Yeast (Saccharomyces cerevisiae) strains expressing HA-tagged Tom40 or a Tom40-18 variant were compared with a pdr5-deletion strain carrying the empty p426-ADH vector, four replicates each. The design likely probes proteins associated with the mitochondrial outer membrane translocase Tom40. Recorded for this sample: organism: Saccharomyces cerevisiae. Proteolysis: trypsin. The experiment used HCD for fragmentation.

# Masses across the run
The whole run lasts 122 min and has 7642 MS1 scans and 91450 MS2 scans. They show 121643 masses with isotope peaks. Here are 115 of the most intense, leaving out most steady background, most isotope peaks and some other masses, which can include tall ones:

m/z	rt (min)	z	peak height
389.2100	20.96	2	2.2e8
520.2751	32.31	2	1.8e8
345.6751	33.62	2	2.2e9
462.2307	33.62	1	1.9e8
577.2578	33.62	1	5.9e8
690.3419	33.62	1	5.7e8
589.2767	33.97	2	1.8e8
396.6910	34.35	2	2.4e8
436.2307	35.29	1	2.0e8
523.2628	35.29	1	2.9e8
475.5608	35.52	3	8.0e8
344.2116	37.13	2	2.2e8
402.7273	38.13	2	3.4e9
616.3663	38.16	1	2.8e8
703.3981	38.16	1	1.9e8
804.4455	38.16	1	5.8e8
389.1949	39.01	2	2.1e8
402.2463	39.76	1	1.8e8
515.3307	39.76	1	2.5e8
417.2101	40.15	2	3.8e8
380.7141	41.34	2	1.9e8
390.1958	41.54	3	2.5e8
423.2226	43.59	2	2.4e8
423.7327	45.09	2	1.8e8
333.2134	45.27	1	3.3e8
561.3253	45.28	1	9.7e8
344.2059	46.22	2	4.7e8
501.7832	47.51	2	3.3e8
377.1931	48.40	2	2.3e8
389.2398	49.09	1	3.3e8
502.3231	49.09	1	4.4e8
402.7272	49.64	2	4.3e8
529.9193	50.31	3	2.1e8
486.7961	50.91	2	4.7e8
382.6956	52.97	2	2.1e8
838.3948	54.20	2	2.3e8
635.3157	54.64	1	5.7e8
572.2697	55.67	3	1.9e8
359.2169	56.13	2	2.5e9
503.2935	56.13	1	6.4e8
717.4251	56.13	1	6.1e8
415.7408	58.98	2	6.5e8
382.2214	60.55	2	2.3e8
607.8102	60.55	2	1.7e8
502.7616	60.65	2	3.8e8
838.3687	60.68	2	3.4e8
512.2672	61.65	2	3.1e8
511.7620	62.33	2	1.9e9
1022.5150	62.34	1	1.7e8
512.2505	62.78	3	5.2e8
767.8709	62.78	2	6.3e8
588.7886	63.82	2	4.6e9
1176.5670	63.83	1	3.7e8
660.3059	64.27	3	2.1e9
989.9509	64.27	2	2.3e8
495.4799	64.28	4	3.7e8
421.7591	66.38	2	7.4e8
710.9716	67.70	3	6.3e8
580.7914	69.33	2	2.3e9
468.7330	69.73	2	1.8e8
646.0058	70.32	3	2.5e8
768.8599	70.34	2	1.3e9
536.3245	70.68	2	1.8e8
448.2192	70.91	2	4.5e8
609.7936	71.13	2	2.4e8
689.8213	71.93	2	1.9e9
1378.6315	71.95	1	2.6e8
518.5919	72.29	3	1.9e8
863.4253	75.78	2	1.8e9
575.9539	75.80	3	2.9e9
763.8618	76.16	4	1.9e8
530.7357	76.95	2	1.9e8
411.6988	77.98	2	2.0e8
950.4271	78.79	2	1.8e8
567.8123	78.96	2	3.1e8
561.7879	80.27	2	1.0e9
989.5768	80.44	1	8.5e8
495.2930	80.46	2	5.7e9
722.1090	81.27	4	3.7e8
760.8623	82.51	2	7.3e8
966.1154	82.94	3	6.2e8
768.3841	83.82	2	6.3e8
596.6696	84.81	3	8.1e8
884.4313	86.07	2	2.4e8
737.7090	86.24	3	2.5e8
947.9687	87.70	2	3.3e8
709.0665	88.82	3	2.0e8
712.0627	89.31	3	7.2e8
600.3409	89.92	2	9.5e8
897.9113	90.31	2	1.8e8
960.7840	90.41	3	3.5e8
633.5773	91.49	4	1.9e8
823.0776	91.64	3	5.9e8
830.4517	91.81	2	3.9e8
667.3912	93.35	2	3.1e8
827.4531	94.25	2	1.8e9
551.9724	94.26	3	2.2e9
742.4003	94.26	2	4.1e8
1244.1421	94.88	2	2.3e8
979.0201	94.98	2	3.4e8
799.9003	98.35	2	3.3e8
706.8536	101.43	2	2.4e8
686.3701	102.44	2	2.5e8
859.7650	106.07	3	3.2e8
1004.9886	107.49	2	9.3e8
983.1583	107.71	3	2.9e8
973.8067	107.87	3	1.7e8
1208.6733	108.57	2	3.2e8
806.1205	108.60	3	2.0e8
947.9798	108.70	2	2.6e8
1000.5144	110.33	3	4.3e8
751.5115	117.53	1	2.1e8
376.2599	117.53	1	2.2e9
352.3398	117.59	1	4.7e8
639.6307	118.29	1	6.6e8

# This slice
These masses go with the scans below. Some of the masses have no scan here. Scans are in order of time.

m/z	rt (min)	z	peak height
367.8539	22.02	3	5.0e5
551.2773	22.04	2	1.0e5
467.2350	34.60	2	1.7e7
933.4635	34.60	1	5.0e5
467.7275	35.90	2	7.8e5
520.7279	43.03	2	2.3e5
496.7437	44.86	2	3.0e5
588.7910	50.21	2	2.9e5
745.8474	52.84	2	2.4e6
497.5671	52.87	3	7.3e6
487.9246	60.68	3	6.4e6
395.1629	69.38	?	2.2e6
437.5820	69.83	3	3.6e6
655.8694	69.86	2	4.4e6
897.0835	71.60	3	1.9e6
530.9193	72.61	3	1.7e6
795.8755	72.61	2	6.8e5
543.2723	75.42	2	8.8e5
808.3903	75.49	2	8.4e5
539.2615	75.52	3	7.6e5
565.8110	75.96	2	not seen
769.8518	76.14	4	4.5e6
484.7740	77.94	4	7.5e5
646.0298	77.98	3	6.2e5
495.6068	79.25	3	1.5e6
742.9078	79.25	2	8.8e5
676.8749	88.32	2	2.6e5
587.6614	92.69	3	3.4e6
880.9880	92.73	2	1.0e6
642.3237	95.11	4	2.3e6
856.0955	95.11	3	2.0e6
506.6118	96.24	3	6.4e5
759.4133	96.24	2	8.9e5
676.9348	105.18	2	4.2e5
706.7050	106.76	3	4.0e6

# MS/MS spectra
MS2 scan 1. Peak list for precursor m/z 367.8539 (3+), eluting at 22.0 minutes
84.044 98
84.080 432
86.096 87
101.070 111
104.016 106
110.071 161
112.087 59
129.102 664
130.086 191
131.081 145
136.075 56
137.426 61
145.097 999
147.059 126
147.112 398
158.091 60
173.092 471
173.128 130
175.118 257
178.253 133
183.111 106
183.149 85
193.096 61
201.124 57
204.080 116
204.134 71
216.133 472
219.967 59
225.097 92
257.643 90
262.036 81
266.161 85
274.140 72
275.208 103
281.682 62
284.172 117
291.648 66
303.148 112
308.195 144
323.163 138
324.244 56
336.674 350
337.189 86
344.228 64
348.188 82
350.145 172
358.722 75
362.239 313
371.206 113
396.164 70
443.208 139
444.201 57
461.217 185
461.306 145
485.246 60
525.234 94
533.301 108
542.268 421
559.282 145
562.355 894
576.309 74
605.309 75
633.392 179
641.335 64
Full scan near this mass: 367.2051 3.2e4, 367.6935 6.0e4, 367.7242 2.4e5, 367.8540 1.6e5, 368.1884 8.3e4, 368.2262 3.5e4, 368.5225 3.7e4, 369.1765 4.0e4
Shortlist: {"C[+71.0371]KGTVGNSHK": "90%"}
Fragment assignments: 84.080 [K-NH3 immonium], 110.071 [H immonium], 129.102 [y1-H2O], 130.086 [y1-NH3], 147.059 [a1], 147.112 [y1], 266.161 [y2-H2O], 284.172 [y2], 303.148 [b2], 371.206 [y3], 443.208 [b4-H2O], 461.217 [b4], 485.246 [y4], 542.268 [y5], 641.335 [y6]

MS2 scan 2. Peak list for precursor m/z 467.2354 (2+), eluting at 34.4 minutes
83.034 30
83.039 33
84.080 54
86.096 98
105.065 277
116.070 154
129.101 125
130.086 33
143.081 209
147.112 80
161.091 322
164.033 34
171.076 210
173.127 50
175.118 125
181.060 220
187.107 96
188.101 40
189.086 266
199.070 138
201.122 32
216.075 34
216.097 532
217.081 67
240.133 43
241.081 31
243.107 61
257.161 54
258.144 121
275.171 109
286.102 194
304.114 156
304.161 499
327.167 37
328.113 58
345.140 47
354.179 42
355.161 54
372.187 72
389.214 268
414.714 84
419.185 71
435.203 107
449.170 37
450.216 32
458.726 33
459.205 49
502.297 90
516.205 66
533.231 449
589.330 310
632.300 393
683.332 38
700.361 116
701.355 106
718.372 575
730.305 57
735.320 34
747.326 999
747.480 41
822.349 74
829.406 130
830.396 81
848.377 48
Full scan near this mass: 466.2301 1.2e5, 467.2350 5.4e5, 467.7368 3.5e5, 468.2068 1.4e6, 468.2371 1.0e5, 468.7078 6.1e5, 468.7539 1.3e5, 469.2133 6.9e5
Shortlist: {"SQESINQK": "99%"}
Fragment assignments: 84.080 [K-NH3 immonium], 86.096 [L/I immonium], 129.101 [y1-H2O], 130.086 [y1-NH3], 147.112 [y1], 188.101 [a2], 199.070 [b2-NH3], 216.097 [b2], 257.161 [y2-H2O], 258.144 [y2-NH3], 275.171 [y2], 328.113 [b3-NH3], 345.140 [b3], 372.187 [y3-NH3], 389.214 [y3], 414.714 [y7-H2O++], 458.726 [parent-NH3++], 502.297 [y4], 589.330 [y5], 700.361 [y6-H2O], 718.372 [y6], 829.406 [y7-NH3]

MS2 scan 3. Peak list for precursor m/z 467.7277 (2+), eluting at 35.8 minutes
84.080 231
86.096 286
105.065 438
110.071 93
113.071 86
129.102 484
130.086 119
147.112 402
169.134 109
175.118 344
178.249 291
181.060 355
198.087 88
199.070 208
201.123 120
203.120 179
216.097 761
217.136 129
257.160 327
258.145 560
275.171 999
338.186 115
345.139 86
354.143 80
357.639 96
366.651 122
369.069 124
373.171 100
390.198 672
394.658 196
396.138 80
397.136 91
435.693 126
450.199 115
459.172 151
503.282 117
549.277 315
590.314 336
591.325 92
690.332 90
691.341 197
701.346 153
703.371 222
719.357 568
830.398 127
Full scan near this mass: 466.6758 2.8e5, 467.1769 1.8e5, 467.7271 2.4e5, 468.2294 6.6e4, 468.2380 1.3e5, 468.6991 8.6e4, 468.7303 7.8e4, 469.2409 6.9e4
Relative to scan 2, the neutral mass is about 0.98 Da heavier. Recurring here: that scan's b2, b3, y1 and y2. Moved by the same mass: that scan's y3 to 390.198, y4 to 503.282, y5 to 590.314, y6 to 719.357.
Shortlist: {"SQESIN[Deamidated]QK": "99%"}
Fragment assignments: 84.080 [K-NH3 immonium], 86.096 [L/I immonium], 129.102 [y1-H2O], 130.086 [y1-NH3], 147.112 [y1], 198.087 [b2-H2O], 199.070 [b2-NH3], 201.123 [SI internal], 216.097 [b2], 257.160 [y2-H2O], 258.145 [y2-NH3], 275.171 [y2], 345.139 [b3], 373.171 [y3-NH3], 390.198 [y3], 503.282 [y4], 590.314 [y5], 701.346 [y6-H2O], 719.357 [y6]

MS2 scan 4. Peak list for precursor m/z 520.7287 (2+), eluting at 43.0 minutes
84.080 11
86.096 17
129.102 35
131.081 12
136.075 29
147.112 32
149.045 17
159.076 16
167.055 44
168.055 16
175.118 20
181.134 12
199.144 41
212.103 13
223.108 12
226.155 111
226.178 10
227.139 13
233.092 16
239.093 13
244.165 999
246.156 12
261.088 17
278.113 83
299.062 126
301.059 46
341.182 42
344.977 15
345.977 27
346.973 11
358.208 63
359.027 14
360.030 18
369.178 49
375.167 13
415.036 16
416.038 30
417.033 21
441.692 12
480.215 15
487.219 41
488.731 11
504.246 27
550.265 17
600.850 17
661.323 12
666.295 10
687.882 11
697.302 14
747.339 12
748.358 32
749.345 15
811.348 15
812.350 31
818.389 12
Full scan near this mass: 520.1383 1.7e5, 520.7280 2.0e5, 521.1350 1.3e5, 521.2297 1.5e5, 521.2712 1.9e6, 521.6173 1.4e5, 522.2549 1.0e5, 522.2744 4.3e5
Shortlist: {"ASANM[Oxidation]DLM[Oxidation]R": "80%"}
Fragment assignments: 86.096 [L/I immonium], 131.081 [a2], 159.076 [b2], 175.118 [y1], 212.103 [b3-H2O], 441.692 [y7++], 488.731 [parent-CH4SO++], 550.265 [y4], 697.302 [y5], 811.348 [y6]

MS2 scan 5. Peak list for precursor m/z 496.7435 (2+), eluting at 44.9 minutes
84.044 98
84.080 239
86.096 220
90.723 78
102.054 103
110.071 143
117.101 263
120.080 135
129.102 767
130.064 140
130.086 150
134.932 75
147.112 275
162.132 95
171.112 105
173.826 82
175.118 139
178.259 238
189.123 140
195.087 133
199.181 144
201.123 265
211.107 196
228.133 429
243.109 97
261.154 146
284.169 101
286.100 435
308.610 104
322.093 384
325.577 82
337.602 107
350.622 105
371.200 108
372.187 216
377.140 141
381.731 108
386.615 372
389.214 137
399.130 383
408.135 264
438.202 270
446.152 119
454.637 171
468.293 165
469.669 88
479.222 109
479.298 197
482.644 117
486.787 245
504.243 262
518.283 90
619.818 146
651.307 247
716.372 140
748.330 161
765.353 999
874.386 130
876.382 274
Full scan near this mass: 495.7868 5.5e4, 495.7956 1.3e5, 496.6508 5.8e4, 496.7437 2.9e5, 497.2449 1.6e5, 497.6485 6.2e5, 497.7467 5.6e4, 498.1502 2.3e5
Shortlist: {"VQNFDQNK": "99%"}
Fragment assignments: 84.044 [Q-NH3 immonium], 84.080 [K-NH3 immonium], 120.080 [F immonium], 129.102 [y1-H2O], 130.086 [y1-NH3], 147.112 [y1], 211.107 [b2-NH3], 228.133 [b2], 261.154 [y2], 371.200 [y3-H2O], 372.187 [y3-NH3], 389.214 [y3], 438.202 [y7-H2O++], 504.243 [y4], 651.307 [y5], 748.330 [y6-NH3], 765.353 [y6], 876.382 [y7-NH3]

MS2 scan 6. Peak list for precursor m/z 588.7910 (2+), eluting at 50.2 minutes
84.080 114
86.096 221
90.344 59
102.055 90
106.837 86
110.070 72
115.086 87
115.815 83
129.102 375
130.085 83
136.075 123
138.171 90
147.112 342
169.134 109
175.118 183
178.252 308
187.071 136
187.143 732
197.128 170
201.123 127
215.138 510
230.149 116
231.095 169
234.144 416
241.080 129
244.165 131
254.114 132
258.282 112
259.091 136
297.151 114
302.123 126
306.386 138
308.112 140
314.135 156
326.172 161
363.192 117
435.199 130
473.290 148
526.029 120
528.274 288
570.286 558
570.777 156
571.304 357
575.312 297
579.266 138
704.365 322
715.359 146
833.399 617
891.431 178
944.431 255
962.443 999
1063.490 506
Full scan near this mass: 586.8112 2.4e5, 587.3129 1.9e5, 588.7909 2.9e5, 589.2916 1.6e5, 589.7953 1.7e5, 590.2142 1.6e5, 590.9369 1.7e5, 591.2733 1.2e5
Shortlist: {"LTEEENNLSK": "99%"}
Fragment assignments: 84.080 [K-NH3 immonium], 86.096 [L/I immonium], 102.055 [E immonium], 129.102 [y1-H2O], 130.085 [y1-NH3], 147.112 [y1], 187.143 [a2], 197.128 [b2-H2O], 201.123 [LS internal], 215.138 [b2], 231.095 [TE internal], 234.144 [y2], 241.080 [EE-H2O internal], 259.091 [EE internal], 326.172 [b3-H2O], 575.312 [y5], 833.399 [y7], 944.431 [y8-H2O], 962.443 [y8], 1063.490 [y9]

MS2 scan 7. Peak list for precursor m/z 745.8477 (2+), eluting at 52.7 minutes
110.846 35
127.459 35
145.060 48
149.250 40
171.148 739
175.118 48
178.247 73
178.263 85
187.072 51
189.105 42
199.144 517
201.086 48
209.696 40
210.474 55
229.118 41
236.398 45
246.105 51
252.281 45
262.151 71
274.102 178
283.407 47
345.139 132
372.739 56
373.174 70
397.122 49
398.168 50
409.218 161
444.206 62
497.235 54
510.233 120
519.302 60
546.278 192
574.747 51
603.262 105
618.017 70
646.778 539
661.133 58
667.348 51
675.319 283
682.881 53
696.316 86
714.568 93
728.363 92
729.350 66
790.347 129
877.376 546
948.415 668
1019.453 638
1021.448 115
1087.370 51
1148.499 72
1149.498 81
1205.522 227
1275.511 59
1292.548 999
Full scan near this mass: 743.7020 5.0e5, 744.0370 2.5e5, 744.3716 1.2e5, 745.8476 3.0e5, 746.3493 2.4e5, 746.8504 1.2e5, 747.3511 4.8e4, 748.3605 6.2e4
Shortlist: {"VVSGEAASDEHFSR": "99%"}
Fragment assignments: 145.060 [SG internal], 171.148 [a2], 175.118 [y1], 187.072 [GE internal], 199.144 [b2], 201.086 [EA internal], 262.151 [y2], 274.102 [SGE internal], 345.139 [SGEA internal], 373.174 [VSGE internal], 409.218 [y3], 510.233 [y9++], 546.278 [y4], 574.747 [y10++], 603.262 [y11++], 646.778 [y12++], 675.319 [y5], 696.316 [y13++], 790.347 [y6], 877.376 [y7], 948.415 [y8], 1019.453 [y9], 1148.499 [y10], 1149.498 [y10 13C], 1205.522 [y11], 1275.511 [y12-NH3], 1292.548 [y12]

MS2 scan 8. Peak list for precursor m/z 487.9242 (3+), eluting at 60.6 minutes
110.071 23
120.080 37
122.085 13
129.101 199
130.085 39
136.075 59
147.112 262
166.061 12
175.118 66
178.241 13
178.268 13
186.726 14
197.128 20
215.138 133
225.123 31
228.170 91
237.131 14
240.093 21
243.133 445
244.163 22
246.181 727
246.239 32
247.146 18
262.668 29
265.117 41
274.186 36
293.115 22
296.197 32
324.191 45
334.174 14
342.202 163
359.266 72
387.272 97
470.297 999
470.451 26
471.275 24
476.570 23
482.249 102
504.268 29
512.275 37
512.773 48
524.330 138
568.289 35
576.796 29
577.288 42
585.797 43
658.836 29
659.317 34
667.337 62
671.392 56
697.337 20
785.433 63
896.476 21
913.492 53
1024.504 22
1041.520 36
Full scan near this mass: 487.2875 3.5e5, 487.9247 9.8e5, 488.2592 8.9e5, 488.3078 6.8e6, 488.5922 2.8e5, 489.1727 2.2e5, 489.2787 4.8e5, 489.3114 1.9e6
Shortlist: {"KYEQQNFHLVR": "99%"}
Fragment assignments: 110.071 [H immonium], 120.080 [F immonium], 136.075 [Y immonium], 175.118 [y1], 262.668 [y4++], 274.186 [y2], 387.272 [y3], 482.249 [parent-NH3+++], 512.773 [y8-NH3++], 524.330 [y4], 576.796 [y9-H2O++], 577.288 [y9-NH3++], 585.797 [y9++], 658.836 [y10-NH3++], 659.317 [b5-H2O], 667.337 [y10++], 671.392 [y5], 785.433 [y6], 896.476 [y7-NH3], 913.492 [y7]

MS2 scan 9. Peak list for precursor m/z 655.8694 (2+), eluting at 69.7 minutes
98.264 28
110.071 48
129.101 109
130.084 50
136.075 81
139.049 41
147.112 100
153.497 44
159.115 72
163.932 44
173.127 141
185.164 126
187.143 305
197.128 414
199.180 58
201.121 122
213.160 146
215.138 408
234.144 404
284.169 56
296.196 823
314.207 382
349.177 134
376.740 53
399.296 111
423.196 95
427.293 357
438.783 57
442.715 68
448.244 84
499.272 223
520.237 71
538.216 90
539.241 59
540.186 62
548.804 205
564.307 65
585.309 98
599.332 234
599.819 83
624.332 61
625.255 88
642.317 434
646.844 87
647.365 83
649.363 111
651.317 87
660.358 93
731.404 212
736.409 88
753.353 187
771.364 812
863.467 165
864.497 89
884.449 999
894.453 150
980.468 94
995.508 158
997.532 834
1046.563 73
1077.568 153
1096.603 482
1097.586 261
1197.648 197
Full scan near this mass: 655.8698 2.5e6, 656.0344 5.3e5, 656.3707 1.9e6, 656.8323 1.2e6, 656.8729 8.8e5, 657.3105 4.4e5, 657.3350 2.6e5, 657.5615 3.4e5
Shortlist: {"ITVLIEGHVDSK": "99%"}
Fragment assignments: 110.071 [H immonium], 129.101 [y1-H2O], 130.084 [y1-NH3], 147.112 [y1], 173.127 [TV-CO internal], 185.164 [VL-CO internal], 187.143 [a2], 197.128 [b2-H2O], 201.121 [TV internal], 213.160 [VL internal], 215.138 [b2], 234.144 [y2], 296.196 [b3-H2O], 314.207 [b3], 349.177 [y3], 399.296 [a4], 423.196 [EGHV internal], 427.293 [b4], 448.244 [y4], 499.272 [y9++], 548.804 [y10++], 585.309 [y5], 599.332 [y11++], 642.317 [y6], 647.365 [parent-NH3++], 753.353 [y7-H2O], 771.364 [y7], 884.449 [y8], 997.532 [y9], 1096.603 [y10], 1197.648 [y11]

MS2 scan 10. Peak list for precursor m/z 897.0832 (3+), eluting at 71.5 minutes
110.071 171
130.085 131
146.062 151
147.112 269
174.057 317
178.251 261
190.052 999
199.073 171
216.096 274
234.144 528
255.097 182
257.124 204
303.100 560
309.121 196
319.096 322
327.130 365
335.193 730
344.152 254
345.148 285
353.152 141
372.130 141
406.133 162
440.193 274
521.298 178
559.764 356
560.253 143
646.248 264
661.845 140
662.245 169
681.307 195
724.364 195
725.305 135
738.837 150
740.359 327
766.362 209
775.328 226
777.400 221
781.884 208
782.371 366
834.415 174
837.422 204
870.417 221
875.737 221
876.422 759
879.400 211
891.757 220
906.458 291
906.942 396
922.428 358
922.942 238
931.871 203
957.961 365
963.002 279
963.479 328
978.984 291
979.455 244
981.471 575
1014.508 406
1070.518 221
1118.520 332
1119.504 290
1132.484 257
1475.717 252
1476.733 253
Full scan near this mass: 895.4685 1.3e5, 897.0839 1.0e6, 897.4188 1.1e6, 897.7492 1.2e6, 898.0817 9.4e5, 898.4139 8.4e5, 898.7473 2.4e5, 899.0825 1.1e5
Shortlist: {"[+42.0106]-M[+15.9949]ESQQLSQHSPIFHGSAC[+71.0371]ASVTSK": "90%"}
Fragment assignments: 110.071 [H immonium], 130.085 [y1-NH3], 147.112 [y1], 190.052 [b1], 216.096 [GSA internal], 234.144 [y2], 255.097 [b2-CH4SO], 319.096 [b2], 335.193 [y3], 406.133 [b3], 521.298 [y5], 559.764 [y11++], 662.245 [b5], 766.362 [y7], 775.328 [b6], 781.884 [y15++], 837.422 [y8], 957.961 [y18++], 981.471 [y10], 1014.508 [y19++], 1118.520 [y11], 1119.504 [b20-H2O++], 1475.717 [y14], 1476.733 [y14 13C]

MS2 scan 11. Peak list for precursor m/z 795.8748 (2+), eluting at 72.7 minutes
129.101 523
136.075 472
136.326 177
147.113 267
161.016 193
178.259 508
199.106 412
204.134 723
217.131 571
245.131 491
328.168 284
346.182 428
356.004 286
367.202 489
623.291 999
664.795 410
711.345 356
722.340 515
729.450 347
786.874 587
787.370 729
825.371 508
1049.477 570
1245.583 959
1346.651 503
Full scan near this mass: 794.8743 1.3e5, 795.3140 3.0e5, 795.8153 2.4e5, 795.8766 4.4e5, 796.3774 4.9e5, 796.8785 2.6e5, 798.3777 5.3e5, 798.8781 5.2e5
Shortlist: {"FPTPVSHN[Deamidated]DDLYGK": "90%"}
Fragment assignments: 136.075 [Y immonium], 147.113 [y1], 204.134 [y2], 217.131 [a2], 245.131 [b2], 328.168 [b3-H2O], 346.182 [b3], 367.202 [y3], 623.291 [y11++], 722.340 [y13++], 786.874 [parent-H2O++], 787.370 [parent-NH3++], 825.371 [y7], 1049.477 [y9], 1245.583 [y11], 1346.651 [y12]

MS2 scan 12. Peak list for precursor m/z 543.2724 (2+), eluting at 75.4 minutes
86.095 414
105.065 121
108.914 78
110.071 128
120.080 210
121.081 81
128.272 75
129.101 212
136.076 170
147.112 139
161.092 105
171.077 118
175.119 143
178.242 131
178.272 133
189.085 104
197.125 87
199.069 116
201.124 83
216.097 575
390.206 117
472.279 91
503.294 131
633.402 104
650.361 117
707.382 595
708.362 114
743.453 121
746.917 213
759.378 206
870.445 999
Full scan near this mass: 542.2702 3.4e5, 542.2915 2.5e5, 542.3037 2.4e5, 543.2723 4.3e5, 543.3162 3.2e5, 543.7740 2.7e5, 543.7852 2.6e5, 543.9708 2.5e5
Shortlist: {"SQYGFLQSR": "99%"}
Fragment assignments: 86.095 [L/I immonium], 120.080 [F immonium], 136.076 [Y immonium], 175.119 [y1], 199.069 [b2-NH3], 216.097 [b2], 390.206 [y3], 503.294 [y4], 650.361 [y5], 707.382 [y6], 870.445 [y7]

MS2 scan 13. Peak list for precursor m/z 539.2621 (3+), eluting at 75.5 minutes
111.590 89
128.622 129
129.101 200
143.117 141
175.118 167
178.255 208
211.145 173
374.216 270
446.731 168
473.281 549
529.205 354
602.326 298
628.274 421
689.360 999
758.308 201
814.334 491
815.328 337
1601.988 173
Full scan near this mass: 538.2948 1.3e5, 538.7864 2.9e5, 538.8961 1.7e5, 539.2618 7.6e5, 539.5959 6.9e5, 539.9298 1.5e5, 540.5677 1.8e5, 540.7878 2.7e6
Shortlist: {"HEDFVEGISEVQAR": "99%"}
Fragment assignments: 175.118 [y1], 374.216 [y3], 473.281 [y4], 529.205 [b4], 602.326 [y5], 628.274 [b5], 689.360 [y6], 814.334 [b7]

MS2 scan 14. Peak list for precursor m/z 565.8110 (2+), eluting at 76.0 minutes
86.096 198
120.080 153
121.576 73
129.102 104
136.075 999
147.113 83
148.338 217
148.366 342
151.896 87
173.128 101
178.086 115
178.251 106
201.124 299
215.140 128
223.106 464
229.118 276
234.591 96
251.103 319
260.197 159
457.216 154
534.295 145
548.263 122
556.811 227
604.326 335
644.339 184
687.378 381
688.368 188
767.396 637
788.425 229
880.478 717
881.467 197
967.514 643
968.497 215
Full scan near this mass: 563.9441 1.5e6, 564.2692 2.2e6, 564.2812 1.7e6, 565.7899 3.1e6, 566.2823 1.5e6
Shortlist: unknown

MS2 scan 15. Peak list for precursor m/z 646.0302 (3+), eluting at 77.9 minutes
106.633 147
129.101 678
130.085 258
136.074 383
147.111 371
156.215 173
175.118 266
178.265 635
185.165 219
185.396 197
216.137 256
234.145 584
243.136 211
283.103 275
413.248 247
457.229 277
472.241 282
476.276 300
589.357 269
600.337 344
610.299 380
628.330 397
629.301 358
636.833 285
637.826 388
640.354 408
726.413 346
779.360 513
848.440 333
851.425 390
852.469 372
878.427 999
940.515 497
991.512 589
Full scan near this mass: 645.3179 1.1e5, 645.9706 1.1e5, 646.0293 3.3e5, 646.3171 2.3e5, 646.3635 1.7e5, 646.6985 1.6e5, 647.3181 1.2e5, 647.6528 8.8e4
Shortlist: {"KLDDKPSLVDVHLLESK": "99%"}
Fragment assignments: 130.085 [y1-NH3], 147.111 [y1], 216.137 [y2-H2O], 234.145 [y2], 413.248 [y7++], 472.241 [b4], 476.276 [y4], 589.357 [y5], 600.337 [b5], 640.354 [parent-NH3+++], 726.413 [y6], 940.515 [y8]

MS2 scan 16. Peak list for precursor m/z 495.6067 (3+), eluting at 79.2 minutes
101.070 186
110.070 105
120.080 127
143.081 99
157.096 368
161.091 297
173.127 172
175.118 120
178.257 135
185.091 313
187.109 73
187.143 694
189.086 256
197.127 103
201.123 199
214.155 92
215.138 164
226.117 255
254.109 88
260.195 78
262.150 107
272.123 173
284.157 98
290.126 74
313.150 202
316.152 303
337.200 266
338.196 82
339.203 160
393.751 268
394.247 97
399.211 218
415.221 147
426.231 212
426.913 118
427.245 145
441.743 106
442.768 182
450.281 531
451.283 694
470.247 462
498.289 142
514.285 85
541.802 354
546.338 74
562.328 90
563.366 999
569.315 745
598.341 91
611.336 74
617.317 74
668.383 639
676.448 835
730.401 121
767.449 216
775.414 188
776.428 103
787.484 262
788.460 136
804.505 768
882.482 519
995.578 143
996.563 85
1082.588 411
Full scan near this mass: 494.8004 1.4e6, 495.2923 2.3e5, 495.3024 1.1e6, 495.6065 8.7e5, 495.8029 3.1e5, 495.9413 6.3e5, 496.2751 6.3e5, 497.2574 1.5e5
Shortlist: {"TSTISLDVVVAHSR": "99%"}
Fragment assignments: 110.070 [H immonium], 161.091 [a2], 175.118 [y1], 189.086 [b2], 262.150 [y2], 272.123 [b3-H2O], 316.152 [SLD internal], 399.211 [y3], 415.221 [SLDV internal], 441.743 [y8++], 470.247 [y4], 498.289 [y9++], 541.802 [y10++], 569.315 [y5], 598.341 [y11++], 668.383 [y6], 767.449 [y7], 882.482 [y8], 995.578 [y9], 1082.588 [y10]

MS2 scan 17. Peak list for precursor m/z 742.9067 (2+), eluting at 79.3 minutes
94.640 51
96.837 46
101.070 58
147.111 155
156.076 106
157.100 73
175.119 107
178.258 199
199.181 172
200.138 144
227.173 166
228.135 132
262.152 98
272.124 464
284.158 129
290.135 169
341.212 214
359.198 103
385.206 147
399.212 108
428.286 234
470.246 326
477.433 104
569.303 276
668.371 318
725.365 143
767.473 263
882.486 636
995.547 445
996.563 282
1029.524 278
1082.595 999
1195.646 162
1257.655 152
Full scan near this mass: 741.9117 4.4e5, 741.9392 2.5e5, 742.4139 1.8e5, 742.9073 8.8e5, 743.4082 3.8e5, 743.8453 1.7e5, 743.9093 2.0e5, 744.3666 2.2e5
Same neutral mass as scan 16, at another charge and at about the same time. Shared peaks include that scan's y1, y2, y3, y4, y8 and y10.
Shortlist: {"TSTISLDVVVAHSR": "99%"}
Fragment assignments: 175.119 [y1], 262.152 [y2], 272.124 [b3-H2O], 290.135 [b3], 385.206 [b4-H2O], 399.212 [y3], 470.246 [y4], 882.486 [y8], 995.547 [y9], 1082.595 [y10]

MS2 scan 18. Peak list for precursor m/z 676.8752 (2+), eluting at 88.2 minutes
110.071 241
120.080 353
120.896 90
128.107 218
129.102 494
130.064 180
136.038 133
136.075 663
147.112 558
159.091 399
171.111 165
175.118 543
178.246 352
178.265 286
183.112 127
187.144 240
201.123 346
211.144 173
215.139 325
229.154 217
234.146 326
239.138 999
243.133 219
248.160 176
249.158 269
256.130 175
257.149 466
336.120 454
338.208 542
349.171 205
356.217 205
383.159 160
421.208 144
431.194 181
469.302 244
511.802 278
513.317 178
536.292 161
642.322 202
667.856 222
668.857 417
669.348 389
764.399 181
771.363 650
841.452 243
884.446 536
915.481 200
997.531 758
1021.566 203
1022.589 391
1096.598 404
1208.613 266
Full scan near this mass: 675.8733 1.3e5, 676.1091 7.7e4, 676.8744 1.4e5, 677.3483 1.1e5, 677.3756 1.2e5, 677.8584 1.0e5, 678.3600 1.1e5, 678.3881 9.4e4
Compared with scan 9, the neutral mass is about 42.01 Da heavier. Recurring here: that scan's y1, y2, y3, y6, y7, y8, y9 and y10. Shifted by that mass: scan 9's b2 to 257.149, b3 to 356.217, b4 to 469.302.
Shortlist: {"[Acetyl]-ITVLIEGHVDSK": "80%"}
Fragment assignments: 110.071 [H immonium], 128.107 [a1], 129.102 [y1-H2O], 147.112 [y1], 183.112 [TV-H2O internal], 201.123 [TV internal], 215.139 [IE-CO internal], 229.154 [a2], 234.146 [y2], 239.138 [b2-H2O], 243.133 [IE internal], 257.149 [b2], 338.208 [b3-H2O], 349.171 [y3], 356.217 [b3], 469.302 [b4], 642.322 [y6], 771.363 [y7], 884.446 [y8], 997.531 [y9], 1096.598 [y10]

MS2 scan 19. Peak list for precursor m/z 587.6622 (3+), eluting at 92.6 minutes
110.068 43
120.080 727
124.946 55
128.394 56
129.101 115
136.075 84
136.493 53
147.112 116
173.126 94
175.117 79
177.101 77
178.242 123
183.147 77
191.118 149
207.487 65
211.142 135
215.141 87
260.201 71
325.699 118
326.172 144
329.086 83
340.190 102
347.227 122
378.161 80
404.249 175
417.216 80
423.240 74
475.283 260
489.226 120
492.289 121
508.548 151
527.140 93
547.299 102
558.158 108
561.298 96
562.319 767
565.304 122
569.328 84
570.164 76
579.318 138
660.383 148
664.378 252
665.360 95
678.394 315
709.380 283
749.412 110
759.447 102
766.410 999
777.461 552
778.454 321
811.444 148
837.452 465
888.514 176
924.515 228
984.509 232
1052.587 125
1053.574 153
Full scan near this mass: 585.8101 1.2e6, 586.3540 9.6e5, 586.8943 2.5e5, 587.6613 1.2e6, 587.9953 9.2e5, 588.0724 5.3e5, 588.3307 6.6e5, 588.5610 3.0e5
Shortlist: {"IGAIHSVVFAGFSAGSLK": "99%"}
Fragment assignments: 120.080 [F immonium], 129.101 [y1-H2O], 147.112 [y1], 260.201 [y2], 347.227 [y3], 404.249 [y4], 475.283 [y5], 492.289 [b5], 562.319 [y6], 579.318 [b6], 660.383 [b7-H2O], 678.394 [b7], 709.380 [y7], 759.447 [b8-H2O], 766.410 [y8], 777.461 [b8], 837.452 [y9], 924.515 [b9], 984.509 [y10], 1052.587 [b11]

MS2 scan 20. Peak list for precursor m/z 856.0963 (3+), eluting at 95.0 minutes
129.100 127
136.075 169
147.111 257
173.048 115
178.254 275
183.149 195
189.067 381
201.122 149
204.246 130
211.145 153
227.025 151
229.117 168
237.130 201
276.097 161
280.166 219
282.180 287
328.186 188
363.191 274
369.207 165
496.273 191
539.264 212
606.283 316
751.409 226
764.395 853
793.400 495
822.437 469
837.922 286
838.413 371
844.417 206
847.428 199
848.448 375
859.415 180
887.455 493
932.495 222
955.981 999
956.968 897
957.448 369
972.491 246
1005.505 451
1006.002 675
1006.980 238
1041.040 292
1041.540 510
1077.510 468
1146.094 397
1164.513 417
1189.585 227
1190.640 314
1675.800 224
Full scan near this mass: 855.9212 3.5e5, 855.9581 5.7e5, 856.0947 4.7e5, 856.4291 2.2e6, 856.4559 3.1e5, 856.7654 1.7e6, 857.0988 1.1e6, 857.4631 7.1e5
Shortlist: {"GMSPLAVHVVNVLGGREEDGWSEK": "90%"}
Fragment assignments: 147.111 [y1], 189.067 [b2], 276.097 [b3], 282.180 [PLA internal], 363.191 [y3], 496.273 [b10++], 539.264 [b6-H2O], 606.283 [y5], 764.395 [y21+++], 793.400 [b8], 837.922 [y15++], 887.455 [y16++], 955.981 [y17++], 972.491 [b19-NH3++], 1005.505 [y18++], 1006.002 [y18++ 13C], 1041.040 [y19++], 1041.540 [y19++ 13C], 1146.094 [y21++], 1189.585 [y22++]

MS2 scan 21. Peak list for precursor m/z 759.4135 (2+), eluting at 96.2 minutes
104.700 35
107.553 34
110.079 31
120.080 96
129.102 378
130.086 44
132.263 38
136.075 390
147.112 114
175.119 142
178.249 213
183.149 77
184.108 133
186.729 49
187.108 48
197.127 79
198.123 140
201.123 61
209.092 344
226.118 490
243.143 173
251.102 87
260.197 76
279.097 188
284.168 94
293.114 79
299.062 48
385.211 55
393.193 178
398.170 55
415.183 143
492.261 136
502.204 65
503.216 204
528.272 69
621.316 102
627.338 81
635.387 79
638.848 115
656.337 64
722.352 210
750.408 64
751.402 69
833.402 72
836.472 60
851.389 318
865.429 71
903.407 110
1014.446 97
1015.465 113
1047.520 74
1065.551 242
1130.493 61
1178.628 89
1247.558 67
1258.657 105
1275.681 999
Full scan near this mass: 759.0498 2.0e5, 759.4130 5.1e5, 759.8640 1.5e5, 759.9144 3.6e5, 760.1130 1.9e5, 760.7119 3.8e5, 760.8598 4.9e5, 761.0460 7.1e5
Shortlist: {"NKPLSIDDFDLLK": "99%"}
Fragment assignments: 120.080 [F immonium], 129.102 [y1-H2O], 130.086 [y1-NH3], 147.112 [y1], 226.118 [b2-NH3], 243.143 [b2], 260.197 [y2], 750.408 [y6], 751.402 [b7-NH3], 865.429 [y7], 1065.551 [y9], 1178.628 [y10], 1258.657 [y11-NH3], 1275.681 [y11]

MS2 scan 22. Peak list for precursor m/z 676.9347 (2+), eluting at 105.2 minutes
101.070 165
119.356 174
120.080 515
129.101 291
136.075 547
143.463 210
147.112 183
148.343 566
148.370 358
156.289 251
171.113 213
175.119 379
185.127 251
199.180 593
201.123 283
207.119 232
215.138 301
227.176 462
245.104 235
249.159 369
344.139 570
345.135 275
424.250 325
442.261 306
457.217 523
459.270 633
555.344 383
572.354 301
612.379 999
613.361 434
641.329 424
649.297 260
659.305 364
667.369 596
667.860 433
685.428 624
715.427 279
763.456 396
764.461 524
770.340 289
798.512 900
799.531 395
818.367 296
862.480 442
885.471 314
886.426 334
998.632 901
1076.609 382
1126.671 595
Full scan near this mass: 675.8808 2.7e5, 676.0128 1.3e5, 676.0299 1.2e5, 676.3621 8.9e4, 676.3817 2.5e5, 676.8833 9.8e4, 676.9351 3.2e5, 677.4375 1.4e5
Shortlist: {"IIQSILLIGLNR": "99%"}
Fragment assignments: 101.070 [Q immonium], 175.119 [y1], 199.180 [a2], 227.176 [b2], 424.250 [b4-H2O], 442.261 [b4], 459.270 [y4], 555.344 [b5], 572.354 [y5], 685.428 [y6], 798.512 [y7], 998.632 [y9]

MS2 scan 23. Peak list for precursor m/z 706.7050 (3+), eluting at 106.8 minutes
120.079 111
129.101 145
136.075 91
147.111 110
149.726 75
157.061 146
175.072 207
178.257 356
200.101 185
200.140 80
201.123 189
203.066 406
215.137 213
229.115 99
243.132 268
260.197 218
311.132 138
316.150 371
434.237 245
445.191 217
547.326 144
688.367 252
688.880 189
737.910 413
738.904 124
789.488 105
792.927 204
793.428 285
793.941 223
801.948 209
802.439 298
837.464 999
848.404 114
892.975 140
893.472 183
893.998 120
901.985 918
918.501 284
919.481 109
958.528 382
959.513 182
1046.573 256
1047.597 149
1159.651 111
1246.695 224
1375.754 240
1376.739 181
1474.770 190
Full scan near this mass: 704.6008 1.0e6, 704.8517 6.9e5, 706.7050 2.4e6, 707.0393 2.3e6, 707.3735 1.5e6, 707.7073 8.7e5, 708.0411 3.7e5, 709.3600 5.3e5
Shortlist: {"SDLEAQVESLKEELLC[+71.0371]LK": "45%", "SDLEAQVESLKEELIC[+71.0371]LK": "45%"}
Fragment assignments for the first candidate: 129.101 [y1-H2O], 147.111 [y1], 175.072 [a2], 200.101 [AQ internal], 201.123 [SL internal], 203.066 [b2], 215.137 [LE-CO internal], 243.132 [LE internal], 260.197 [y2], 316.150 [b3], 434.237 [y3], 445.191 [b4], 547.326 [y4], 688.367 [y11++], 737.910 [y12++], 792.927 [y13-H2O++], 793.428 [y13-NH3++], 801.948 [y13++], 837.464 [y14++], 892.975 [y15-H2O++], 893.472 [y15-NH3++], 901.985 [y15++], 918.501 [y7], 958.528 [y16++], 1046.573 [y8], 1246.695 [y10], 1375.754 [y11]

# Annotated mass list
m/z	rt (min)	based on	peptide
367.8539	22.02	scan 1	C[+71.0371]KGTVGNSHK
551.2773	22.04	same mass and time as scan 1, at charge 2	C[+71.0371]KGTVGNSHK
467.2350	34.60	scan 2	SQESINQK
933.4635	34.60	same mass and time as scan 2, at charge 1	SQESINQK
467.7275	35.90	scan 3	SQESIN[Deamidated]QK
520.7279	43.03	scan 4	ASANM[Oxidation]DLM[Oxidation]R (uncertain)
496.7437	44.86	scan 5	VQNFDQNK
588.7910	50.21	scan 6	LTEEENNLSK
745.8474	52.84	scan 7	VVSGEAASDEHFSR
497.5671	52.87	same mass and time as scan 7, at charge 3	VVSGEAASDEHFSR
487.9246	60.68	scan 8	KYEQQNFHLVR
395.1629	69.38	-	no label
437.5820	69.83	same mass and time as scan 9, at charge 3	ITVLIEGHVDSK
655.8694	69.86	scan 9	ITVLIEGHVDSK
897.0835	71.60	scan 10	[+42.0106]-M[+15.9949]ESQQLSQHSPIFHGSAC[+71.0371]ASVTSK
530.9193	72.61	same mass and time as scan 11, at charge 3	FPTPVSHN[Deamidated]DDLYGK
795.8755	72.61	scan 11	FPTPVSHN[Deamidated]DDLYGK
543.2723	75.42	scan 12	SQYGFLQSR
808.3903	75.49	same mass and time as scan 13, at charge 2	HEDFVEGISEVQAR
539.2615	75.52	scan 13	HEDFVEGISEVQAR
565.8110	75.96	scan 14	no label
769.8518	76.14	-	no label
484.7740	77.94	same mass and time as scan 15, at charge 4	KLDDKPSLVDVHLLESK
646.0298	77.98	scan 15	KLDDKPSLVDVHLLESK
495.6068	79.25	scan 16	TSTISLDVVVAHSR
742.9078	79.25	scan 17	TSTISLDVVVAHSR
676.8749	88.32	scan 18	[Acetyl]-ITVLIEGHVDSK (uncertain)
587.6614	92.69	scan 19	IGAIHSVVFAGFSAGSLK
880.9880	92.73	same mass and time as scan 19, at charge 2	IGAIHSVVFAGFSAGSLK
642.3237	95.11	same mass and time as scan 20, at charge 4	GMSPLAVHVVNVLGGREEDGWSEK
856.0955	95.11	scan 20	GMSPLAVHVVNVLGGREEDGWSEK
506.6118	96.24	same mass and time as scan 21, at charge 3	NKPLSIDDFDLLK
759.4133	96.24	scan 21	NKPLSIDDFDLLK
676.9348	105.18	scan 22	IIQSILLIGLNR
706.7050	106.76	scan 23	SDLEAQVESLKEELLC[+71.0371]LK (I or L uncertain)